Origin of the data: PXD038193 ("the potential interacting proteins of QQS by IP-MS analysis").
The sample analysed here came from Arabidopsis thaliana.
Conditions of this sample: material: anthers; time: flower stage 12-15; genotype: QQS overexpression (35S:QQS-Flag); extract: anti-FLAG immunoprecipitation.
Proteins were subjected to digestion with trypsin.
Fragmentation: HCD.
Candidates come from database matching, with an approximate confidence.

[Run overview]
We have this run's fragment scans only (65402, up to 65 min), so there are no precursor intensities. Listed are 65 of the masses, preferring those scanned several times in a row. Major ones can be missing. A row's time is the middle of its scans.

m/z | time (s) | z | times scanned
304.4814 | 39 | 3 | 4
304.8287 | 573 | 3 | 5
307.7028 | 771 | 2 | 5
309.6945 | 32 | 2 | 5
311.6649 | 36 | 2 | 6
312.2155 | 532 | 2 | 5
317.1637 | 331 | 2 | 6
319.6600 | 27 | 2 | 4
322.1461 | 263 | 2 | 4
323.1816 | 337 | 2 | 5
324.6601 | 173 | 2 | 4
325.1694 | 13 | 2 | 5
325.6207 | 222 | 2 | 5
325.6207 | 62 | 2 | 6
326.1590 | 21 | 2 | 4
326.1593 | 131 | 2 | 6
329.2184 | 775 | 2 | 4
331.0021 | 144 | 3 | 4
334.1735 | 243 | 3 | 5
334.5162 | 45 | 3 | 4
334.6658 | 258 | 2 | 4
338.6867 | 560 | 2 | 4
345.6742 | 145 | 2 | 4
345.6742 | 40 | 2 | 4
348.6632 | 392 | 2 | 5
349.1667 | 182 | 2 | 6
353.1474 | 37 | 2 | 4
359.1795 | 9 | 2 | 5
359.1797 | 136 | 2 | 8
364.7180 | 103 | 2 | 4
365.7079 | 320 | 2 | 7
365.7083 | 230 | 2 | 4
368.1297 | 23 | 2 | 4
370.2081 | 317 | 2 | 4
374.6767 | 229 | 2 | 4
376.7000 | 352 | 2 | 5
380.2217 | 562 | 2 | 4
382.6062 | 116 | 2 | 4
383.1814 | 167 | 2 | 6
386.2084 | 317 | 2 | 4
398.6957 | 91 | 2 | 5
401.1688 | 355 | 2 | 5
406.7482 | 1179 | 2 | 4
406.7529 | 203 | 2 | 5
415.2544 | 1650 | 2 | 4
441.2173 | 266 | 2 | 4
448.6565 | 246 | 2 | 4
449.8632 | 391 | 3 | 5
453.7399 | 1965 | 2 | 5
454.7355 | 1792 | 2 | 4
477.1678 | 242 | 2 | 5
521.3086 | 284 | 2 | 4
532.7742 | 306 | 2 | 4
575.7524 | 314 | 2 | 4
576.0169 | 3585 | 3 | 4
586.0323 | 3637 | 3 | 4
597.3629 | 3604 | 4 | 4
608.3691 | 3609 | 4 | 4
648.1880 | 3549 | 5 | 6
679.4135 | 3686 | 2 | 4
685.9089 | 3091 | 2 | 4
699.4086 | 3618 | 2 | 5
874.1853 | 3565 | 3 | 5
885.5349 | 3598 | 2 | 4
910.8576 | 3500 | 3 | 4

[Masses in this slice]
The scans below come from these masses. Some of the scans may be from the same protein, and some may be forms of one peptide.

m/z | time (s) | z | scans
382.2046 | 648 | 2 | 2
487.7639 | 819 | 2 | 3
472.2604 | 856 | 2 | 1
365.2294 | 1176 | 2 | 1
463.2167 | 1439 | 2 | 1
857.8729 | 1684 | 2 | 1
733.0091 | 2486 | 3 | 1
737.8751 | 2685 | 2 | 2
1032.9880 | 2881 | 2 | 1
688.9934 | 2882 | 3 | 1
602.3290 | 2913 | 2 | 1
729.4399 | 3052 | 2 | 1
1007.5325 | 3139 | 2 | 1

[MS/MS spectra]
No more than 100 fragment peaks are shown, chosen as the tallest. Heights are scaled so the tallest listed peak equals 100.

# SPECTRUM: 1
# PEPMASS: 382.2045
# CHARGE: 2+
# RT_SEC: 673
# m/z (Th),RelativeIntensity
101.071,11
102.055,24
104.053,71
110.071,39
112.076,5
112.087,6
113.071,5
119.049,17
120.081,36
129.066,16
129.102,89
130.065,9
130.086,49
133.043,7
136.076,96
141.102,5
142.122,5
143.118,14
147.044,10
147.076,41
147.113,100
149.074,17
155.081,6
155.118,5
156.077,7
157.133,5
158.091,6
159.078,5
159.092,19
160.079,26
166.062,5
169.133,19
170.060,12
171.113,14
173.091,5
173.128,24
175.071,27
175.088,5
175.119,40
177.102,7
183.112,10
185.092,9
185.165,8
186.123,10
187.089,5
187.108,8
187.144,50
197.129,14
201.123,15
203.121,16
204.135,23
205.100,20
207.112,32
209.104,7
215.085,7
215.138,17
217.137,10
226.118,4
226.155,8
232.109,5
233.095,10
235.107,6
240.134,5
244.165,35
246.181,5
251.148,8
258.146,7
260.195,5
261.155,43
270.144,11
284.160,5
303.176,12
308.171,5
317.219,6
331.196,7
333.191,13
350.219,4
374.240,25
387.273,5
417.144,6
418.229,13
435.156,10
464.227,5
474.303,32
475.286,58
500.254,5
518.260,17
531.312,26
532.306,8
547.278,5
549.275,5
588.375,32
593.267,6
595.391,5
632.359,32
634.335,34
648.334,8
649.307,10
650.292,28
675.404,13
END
Fragment matches: 147.113 (y1), 244.165 (y2), 331.196 (y3), 418.229 (y4), 531.312 (y5), 632.359 (y6), 233.095 (b2), 129.102 (y1-18), 130.086 (y1-17), 226.155 (y2-18), 308.171 (y6-17^2+), 215.085 (b2-18), 205.100 (a2), 104.053 (M immonium)
Best match: MTLSSPK
Match confidence: 95%

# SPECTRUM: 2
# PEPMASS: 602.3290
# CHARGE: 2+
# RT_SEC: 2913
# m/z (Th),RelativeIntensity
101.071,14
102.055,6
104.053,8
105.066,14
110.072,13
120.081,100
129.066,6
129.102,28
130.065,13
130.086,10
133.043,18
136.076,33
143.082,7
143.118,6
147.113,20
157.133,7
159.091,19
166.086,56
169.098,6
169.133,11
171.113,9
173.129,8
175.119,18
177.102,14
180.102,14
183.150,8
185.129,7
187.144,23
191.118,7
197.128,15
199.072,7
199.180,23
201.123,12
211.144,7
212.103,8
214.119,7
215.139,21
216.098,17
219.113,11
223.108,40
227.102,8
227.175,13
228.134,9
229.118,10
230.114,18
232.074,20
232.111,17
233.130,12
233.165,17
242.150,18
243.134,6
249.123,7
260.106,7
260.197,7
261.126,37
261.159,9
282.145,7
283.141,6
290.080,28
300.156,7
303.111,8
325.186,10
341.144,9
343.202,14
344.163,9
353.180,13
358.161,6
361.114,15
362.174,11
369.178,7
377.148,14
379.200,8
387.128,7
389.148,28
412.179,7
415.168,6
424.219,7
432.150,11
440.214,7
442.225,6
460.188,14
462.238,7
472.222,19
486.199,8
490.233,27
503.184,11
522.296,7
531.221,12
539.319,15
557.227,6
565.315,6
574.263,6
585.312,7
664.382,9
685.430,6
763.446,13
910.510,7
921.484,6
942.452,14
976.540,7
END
Fragment matches: 166.086 (y1), 223.108 (y2), 171.113 (b2), 242.150 (b3), 565.315 (b6), 664.382 (b7), 763.446 (b8), 910.510 (b9), 143.118 (a2), 228.134 (internal GAV), 110.072 (H immonium), 120.081 (F immonium)
Best match: IGAVHSVVFAGF
Match confidence: 90%

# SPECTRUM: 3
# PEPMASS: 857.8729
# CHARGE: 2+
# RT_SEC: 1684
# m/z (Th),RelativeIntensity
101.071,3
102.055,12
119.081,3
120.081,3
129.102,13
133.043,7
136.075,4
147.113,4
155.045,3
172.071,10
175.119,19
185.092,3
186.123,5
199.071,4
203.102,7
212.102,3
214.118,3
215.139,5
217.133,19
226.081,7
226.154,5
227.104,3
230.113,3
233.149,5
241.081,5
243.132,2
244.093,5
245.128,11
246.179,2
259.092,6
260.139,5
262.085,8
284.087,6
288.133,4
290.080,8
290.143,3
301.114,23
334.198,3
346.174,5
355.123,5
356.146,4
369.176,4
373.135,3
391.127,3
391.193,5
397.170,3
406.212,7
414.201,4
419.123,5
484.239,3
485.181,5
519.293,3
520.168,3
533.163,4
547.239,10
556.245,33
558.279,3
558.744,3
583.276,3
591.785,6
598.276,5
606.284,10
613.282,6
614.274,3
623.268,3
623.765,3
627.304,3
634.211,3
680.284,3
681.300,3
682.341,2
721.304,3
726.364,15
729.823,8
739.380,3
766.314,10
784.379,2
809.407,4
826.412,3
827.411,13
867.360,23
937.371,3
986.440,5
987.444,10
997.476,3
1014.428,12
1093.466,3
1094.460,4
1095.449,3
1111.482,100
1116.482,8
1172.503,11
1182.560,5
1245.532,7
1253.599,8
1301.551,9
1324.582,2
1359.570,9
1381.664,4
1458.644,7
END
Fragment matches: 147.113 (y1), 246.179 (y2), 406.212 (y3), 519.293 (y4), 739.380 (y6), 826.412 (y7), 986.440 (y8), 1172.503 (y10), 1301.551 (y11), 172.071 (b2), 301.114 (b3), 414.201 (b4), 129.102 (y1-18), 155.045 (b2-17), 284.087 (b3-17), 397.170 (b4-17), 102.055 (E immonium), 133.043 (C(cam) immonium), 136.075 (Y immonium)
Best match: GNEIEGEC[+57.0215]SGYLC[+57.0215]VK
Match confidence: 90%

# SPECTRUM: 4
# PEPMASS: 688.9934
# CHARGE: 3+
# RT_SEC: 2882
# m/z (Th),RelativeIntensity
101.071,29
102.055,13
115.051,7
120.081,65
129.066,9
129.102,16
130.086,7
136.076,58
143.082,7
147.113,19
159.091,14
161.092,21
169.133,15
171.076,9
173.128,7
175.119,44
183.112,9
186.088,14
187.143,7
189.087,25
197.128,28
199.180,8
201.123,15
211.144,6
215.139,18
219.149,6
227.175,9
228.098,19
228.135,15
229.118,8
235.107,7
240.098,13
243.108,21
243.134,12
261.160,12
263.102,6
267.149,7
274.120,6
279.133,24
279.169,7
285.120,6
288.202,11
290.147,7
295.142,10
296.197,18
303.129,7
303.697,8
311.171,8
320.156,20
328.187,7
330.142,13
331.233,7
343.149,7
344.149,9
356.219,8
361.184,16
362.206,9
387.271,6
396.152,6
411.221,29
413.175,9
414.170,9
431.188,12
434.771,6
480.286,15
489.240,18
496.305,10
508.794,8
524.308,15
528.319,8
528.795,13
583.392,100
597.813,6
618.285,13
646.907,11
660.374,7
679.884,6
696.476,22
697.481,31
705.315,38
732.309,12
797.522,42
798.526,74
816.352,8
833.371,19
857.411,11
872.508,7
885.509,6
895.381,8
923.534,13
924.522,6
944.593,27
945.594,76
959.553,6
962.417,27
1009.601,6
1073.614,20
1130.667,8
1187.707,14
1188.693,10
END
Fragment matches: 175.119 (y1), 290.147 (y2), 361.184 (y3), 489.240 (y4), 618.285 (y5), 705.315 (y6), 833.371 (y7), 962.417 (y8), 201.123 (b2), 857.411 (b7), 816.352 (y7-17), 183.112 (b2-18), 311.171 (b3-18), 173.128 (a2), 101.071 (Q immonium), 102.055 (E immonium), 120.081 (F immonium), 159.091 (W immonium)
Best match: VTQWNLDFVEQSEQADR
Match confidence: 99%

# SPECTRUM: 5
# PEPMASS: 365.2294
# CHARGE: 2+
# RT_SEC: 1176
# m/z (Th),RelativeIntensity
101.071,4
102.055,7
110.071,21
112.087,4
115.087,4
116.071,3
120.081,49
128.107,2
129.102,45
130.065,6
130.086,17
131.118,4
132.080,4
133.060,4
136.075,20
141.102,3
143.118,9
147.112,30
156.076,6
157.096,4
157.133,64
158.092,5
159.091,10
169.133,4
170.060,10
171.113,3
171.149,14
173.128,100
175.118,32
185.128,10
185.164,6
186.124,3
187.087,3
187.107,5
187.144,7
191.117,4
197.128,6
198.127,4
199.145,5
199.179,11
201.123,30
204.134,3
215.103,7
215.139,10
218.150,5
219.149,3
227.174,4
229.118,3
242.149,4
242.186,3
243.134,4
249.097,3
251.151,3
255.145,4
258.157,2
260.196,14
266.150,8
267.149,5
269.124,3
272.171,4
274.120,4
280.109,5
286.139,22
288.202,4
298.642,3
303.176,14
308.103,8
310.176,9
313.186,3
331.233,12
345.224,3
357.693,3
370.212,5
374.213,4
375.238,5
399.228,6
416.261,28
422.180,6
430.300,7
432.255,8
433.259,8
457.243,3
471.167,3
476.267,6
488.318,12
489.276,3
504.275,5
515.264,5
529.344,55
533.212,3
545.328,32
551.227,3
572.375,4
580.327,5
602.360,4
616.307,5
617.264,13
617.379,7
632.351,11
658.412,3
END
Fragment matches: 147.112 (y1), 260.196 (y2), 331.233 (y3), 430.300 (y4), 545.328 (y5), 658.412 (y6), 185.128 (b2), 129.102 (y1-18), 130.086 (y1-17), 242.186 (y2-18), 157.133 (a2)
Best match: AIDVALK
Match confidence: 85%
Lower-ranked matches: ALGLDIK 15%
The fragments do not clearly separate these candidates.

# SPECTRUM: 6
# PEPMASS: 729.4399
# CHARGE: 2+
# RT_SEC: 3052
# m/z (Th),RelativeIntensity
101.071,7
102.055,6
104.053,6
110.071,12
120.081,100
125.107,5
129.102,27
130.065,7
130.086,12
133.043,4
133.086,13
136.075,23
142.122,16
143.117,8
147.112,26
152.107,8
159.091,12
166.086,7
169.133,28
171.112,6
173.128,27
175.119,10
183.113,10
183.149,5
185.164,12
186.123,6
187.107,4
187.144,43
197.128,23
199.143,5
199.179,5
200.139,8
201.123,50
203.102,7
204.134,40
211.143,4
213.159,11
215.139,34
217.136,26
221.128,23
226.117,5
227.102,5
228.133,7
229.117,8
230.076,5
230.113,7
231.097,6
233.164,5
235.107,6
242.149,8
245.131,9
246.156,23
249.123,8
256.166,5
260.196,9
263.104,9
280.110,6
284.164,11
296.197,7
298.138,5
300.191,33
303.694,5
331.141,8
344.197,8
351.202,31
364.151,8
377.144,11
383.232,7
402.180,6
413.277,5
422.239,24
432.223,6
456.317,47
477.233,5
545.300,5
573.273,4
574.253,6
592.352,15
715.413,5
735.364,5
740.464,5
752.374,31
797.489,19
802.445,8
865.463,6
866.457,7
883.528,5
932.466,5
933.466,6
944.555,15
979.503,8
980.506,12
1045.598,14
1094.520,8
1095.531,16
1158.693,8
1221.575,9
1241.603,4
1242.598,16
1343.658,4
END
Fragment matches: 147.112 (y1), 260.196 (y2), 456.317 (y4), 740.464 (y7), 797.489 (y8), 944.555 (y9), 1045.598 (y10), 1158.693 (y11), 201.123 (b2), 300.191 (b3), 413.277 (b4), 129.102 (y1-18), 130.086 (y1-17), 183.113 (b2-18), 173.128 (a2), 296.197 (internal VPV), 101.071 (Q immonium), 120.081 (F immonium)
Best match: SIVLTFGGQVPVIK
Match confidence: 99%

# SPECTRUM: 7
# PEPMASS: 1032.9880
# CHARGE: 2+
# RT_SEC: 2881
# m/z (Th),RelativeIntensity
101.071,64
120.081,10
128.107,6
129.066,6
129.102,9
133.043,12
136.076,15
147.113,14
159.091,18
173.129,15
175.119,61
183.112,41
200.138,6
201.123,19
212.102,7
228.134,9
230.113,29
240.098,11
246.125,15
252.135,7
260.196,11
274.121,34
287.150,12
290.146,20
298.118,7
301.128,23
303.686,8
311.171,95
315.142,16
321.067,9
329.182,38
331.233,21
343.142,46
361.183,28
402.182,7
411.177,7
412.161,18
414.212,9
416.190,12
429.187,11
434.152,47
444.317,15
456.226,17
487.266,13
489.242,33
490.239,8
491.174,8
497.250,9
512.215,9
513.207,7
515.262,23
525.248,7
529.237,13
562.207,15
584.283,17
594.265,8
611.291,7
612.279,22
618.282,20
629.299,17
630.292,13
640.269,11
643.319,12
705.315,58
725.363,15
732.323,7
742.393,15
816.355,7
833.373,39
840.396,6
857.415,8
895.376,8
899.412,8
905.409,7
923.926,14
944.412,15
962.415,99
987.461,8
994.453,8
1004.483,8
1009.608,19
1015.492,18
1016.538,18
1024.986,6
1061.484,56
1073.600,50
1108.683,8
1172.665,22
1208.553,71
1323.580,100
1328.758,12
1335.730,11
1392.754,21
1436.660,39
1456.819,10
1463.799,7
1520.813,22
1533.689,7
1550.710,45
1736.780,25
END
Same neutral mass as scan 4, in a different charge state and at about the same time. Recurring here: scan 4's y1, y2, y3, y4, y5, y6, y7 and y8.
Fragment matches: 175.119 (y1), 290.146 (y2), 361.183 (y3), 489.242 (y4), 618.282 (y5), 705.315 (y6), 833.373 (y7), 962.415 (y8), 1061.484 (y9), 1208.553 (y10), 1323.580 (y11), 1436.660 (y12), 1550.710 (y13), 1736.780 (y14), 201.123 (b2), 329.182 (b3), 515.262 (b4), 629.299 (b5), 742.393 (b6), 857.415 (b7), 1004.483 (b8), 816.355 (y7-17), 944.412 (y8-18), 1533.689 (y13-17), 923.926 (y15-18^2+), 183.112 (b2-18), 311.171 (b3-18), 497.250 (b4-18), 611.291 (b5-18), 612.279 (b5-17), 725.363 (b6-17), 987.461 (b8-17), 173.129 (a2), 487.266 (a4), 200.138 (internal NL-28), 212.102 (internal TQ-18), 228.134 (internal NL), 230.113 (internal TQ), 287.150 (internal QW-28), 301.128 (internal WN), 315.142 (internal QW), 414.212 (internal WNL), 416.190 (internal TQW), 429.187 (internal QWN), 529.237 (internal WNLD), 101.071 (Q immonium), 120.081 (F immonium), 159.091 (W immonium)
Best match: VTQWNLDFVEQSEQADR
Match confidence: 99%

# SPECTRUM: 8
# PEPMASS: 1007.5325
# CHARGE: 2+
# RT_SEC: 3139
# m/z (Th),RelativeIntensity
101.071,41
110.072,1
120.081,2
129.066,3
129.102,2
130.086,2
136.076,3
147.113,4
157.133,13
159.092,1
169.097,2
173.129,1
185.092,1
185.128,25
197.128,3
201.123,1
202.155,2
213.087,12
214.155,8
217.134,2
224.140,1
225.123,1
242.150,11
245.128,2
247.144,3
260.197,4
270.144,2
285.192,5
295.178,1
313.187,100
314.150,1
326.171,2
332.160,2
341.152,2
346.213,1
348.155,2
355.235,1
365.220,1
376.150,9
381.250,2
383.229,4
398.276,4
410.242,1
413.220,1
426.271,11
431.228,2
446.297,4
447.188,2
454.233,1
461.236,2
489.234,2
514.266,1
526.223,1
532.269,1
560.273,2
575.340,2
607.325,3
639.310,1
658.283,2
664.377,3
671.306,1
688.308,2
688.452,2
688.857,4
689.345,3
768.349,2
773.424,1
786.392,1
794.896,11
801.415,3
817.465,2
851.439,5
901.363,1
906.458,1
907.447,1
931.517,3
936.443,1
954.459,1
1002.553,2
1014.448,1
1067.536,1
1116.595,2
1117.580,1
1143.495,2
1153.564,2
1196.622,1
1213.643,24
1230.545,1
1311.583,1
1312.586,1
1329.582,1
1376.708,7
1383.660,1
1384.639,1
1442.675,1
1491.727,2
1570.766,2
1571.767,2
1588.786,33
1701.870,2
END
Fragment matches: 147.113 (y1), 260.197 (y2), 446.297 (y4), 575.340 (y5), 817.465 (y7), 931.517 (y8), 1002.553 (y9), 1116.595 (y10), 1213.643 (y11), 607.325 (y11^2+), 1376.708 (y12), 688.857 (y12^2+), 1491.727 (y13), 1588.786 (y14), 794.896 (y14^2+), 1701.870 (y15), 851.439 (y15^2+), 185.128 (b2), 313.187 (b3), 426.271 (b4), 801.415 (b7), 129.102 (y1-18), 130.086 (y1-17), 1196.622 (y11-17), 1570.766 (y14-18), 1571.767 (y14-17), 906.458 (y16-18^2+), 295.178 (b3-18), 157.133 (a2), 285.192 (a3), 398.276 (a4), 773.424 (a7), 185.092 (internal PD-28), 213.087 (internal PD), 214.155 (internal LQ-28), 242.150 (internal LQ), 326.171 (internal LPD), 355.235 (internal LQL), 376.150 (internal PDY), 454.233 (internal QLPD), 489.234 (internal LPDY), 526.223 (internal PNANE), 639.310 (internal PNANEL), 658.283 (internal PDYPNA), 101.071 (Q immonium), 136.076 (Y immonium)
Best match: ALQLPDYPNANELESVLK
Match confidence: 99%

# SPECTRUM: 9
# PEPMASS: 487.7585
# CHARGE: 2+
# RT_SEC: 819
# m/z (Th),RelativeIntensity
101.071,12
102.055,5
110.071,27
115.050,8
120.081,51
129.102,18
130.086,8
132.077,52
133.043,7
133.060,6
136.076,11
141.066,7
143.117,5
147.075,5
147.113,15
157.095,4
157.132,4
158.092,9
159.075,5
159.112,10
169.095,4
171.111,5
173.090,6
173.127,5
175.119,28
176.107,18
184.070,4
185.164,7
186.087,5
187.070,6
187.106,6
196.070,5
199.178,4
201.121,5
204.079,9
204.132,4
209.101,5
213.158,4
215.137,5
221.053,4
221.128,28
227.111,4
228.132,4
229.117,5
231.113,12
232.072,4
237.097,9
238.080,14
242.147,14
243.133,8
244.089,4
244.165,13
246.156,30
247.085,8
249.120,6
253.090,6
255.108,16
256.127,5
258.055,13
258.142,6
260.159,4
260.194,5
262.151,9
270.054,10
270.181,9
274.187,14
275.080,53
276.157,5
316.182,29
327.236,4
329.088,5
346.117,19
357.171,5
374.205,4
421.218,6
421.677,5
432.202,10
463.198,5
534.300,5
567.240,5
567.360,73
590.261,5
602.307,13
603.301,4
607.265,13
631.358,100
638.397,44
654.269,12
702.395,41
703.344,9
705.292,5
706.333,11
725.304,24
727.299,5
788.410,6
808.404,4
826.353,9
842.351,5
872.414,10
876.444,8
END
Fragment matches: 175.119 (y1), 432.202 (y3), 602.307 (y5), 788.410 (y7), 187.106 (b2), 158.092 (y1-17), 169.095 (b2-18), 256.127 (b3-18), 159.112 (a2), 133.043 (C(cam) immonium)
Best match: VSSVAVPC[+57.0215]R
Match confidence: 85%

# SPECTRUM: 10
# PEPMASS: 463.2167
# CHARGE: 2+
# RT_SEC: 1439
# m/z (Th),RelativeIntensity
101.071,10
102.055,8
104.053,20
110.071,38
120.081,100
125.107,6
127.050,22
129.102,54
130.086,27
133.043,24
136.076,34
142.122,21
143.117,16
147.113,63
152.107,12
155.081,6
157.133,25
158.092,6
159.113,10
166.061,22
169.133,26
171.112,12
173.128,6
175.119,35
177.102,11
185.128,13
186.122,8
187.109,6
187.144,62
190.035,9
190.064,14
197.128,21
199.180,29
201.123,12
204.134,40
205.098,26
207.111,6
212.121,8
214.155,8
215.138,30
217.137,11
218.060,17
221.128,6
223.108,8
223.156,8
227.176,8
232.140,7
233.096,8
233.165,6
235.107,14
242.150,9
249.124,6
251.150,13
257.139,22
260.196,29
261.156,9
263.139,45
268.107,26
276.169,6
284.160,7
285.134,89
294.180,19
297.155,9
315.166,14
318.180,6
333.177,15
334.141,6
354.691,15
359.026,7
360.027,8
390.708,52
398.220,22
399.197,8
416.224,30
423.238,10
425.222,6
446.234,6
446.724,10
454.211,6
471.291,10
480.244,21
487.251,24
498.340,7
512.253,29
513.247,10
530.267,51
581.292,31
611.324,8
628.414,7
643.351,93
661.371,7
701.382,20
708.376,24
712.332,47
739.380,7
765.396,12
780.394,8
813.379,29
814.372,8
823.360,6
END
Fragment matches: 147.113 (y1), 294.180 (y2), 425.222 (y3), 512.253 (y4), 611.324 (y5), 708.376 (y6), 354.691 (y6^2+), 765.396 (y7), 218.060 (b2), 129.102 (y1-18), 130.086 (y1-17), 276.169 (y2-18), 133.043 (a1), 190.064 (a2), 454.211 (p-18^2+), 104.053 (M immonium), 120.081 (F immonium)
Best match: C[+57.0215]GPVSMFK
Match confidence: 99%
Probably co-isolated: LTMTFEGK, 2+, precursor 463.74. Ions: 204.134 (y2), 215.138 (b2), 333.177 (y3), 480.244 (y4), 581.292 (y5), 712.332 (y6), 813.379 (y7)

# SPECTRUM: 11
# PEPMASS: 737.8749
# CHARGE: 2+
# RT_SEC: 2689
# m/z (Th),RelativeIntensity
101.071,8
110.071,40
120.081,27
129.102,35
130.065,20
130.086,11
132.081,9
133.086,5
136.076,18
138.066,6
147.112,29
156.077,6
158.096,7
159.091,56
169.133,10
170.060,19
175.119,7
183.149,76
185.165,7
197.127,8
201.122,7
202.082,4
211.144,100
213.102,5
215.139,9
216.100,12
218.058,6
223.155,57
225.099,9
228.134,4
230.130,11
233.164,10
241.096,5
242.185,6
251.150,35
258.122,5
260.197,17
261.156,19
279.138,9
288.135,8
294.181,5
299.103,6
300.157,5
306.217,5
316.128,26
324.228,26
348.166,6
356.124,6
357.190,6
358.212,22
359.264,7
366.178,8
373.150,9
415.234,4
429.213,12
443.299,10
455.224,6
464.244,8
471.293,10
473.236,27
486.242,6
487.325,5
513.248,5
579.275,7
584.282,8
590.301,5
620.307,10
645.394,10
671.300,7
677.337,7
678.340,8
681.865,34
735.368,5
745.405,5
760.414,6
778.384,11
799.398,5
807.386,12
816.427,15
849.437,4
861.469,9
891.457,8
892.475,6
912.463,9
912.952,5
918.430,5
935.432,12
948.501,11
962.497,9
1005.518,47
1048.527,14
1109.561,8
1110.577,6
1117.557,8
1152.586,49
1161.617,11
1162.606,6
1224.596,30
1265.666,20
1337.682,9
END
Fragment matches: 175.119 (y1), 590.301 (y6), 677.337 (y7), 778.384 (y8), 891.457 (y9), 962.497 (y10), 1109.561 (y11), 1224.596 (y12), 1337.682 (y13), 251.150 (b2), 366.178 (b3), 513.248 (b4), 584.282 (b5), 158.096 (y1-17), 473.236 (y10-17^2+), 348.166 (b3-18), 223.155 (a2), 110.071 (H immonium), 120.081 (F immonium)
Best match: HIDFALTSPFGGGR
Match confidence: 99%

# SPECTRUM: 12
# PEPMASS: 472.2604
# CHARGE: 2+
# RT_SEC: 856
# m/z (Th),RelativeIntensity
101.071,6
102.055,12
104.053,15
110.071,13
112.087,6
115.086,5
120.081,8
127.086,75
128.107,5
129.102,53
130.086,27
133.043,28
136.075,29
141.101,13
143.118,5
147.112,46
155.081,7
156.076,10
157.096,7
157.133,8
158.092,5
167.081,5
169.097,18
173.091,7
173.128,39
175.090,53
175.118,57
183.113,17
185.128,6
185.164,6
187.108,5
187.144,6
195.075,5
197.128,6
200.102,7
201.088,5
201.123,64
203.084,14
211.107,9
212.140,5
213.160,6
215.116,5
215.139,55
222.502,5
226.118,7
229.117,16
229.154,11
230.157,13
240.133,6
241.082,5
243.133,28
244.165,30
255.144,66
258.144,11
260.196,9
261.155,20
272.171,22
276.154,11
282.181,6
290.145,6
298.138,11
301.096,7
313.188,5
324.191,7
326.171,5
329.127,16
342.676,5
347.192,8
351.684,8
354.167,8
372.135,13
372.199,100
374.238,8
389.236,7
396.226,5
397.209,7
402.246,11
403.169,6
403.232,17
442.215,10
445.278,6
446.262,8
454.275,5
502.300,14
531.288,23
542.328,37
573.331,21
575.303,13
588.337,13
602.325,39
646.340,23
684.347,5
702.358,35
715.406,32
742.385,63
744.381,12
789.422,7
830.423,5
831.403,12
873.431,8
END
Fragment matches: 147.112 (y1), 276.154 (y2), 347.192 (y3), 446.262 (y4), 575.303 (y5), 646.340 (y6), 372.199 (y7^2+), 830.423 (y8), 201.123 (b2), 129.102 (y1-18), 130.086 (y1-17), 258.144 (y2-18), 183.113 (b2-18), 173.128 (a2), 298.138 (internal PAE), 397.209 (internal PAEV), 102.055 (E immonium)
Best match: LSPAEVAEK
Match confidence: 99%

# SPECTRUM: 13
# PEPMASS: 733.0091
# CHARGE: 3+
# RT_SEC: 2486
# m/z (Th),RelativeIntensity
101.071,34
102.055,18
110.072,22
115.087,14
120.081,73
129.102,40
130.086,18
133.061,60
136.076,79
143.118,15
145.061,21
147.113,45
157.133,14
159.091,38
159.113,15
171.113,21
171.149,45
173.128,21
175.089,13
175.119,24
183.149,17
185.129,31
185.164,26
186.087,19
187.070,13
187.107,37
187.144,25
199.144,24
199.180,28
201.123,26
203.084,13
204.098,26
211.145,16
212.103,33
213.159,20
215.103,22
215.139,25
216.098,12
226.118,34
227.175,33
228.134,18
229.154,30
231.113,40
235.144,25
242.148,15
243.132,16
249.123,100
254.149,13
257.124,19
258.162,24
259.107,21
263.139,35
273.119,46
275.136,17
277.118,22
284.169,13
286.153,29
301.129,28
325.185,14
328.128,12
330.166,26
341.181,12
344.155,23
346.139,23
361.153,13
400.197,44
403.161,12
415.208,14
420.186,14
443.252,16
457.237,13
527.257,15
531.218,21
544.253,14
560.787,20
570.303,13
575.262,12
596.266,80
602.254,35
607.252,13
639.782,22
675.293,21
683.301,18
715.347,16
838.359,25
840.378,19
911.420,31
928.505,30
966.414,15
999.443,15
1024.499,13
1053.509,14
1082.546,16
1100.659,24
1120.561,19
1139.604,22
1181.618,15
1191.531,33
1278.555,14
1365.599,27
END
Fragment matches: 147.113 (y1), 284.169 (y2), 415.208 (y3), 544.253 (y4), 675.293 (y5), 838.359 (y6), 966.414 (y7), 1191.531 (y9), 596.266 (y9^2+), 1278.555 (y10), 639.782 (y10^2+), 1365.599 (y11), 683.301 (y11^2+), 277.118 (b2), 129.102 (y1-18), 130.086 (y1-17), 259.107 (b2-18), 346.139 (b3-18), 403.161 (b4-18), 531.218 (b5-18), 602.254 (b6-18), 102.055 (a1), 249.123 (a2), 257.124 (internal GQA), 273.119 (internal SGQ), 344.155 (internal SGQA), 420.186 (internal QQY), 101.071 (Q immonium), 110.072 (H immonium), 120.081 (F immonium), 136.076 (Y immonium)
Best match: EFSGQALVSSPQQYMEMHK
Match confidence: 99%

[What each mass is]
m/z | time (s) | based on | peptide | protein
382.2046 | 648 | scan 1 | MTLSSPK | At1g55090
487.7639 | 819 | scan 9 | VSSVAVPC[+57.0215]R | At1g55090
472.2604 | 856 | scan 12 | LSPAEVAEK | At1g55090
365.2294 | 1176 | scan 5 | AIDVALK | Importin N-terminal domain-containing protein (A0A178VBV4)
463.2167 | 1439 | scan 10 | C[+57.0215]GPVSMFK | At1g55090
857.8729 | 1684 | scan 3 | GNEIEGEC[+57.0215]SGYLC[+57.0215]VK | ACS
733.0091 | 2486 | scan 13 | EFSGQALVSSPQQYMEMHK | ACS
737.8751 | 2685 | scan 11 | HIDFALTSPFGGGR | RPS9B
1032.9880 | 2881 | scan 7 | VTQWNLDFVEQSEQADR | DHS1
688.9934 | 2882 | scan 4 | VTQWNLDFVEQSEQADR | DHS1
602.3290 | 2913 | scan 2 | IGAVHSVVFAGF | ACS
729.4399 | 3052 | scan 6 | SIVLTFGGQVPVIK | DHS1
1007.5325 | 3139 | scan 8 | ALQLPDYPNANELESVLK | DHS1

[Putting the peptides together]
- Scans 1, 9, 10 and 12: 4 peptides of Glutamine-dependent NAD(+) synthetase (At1g55090, Q9C723). These scans cover residues 297-305, 314-320, 609-616 and 626-634 of its 725 residues.
- Scans 2, 3 and 13: 3 peptides of Acetyl-coenzyme A synthetase, chloroplastic/glyoxysomal (ACS, B9DGD6). These scans cover residues 97-115, 245-256 and 549-563 of its 743 residues.
- Scans 4, 6, 7 and 8: 3 peptides of Phospho-2-dehydro-3-deoxyheptonate aldolase 1, chloroplastic (DHS1, P29976). These scans cover residues 85-102, 162-175 and 252-268 of its 525 residues.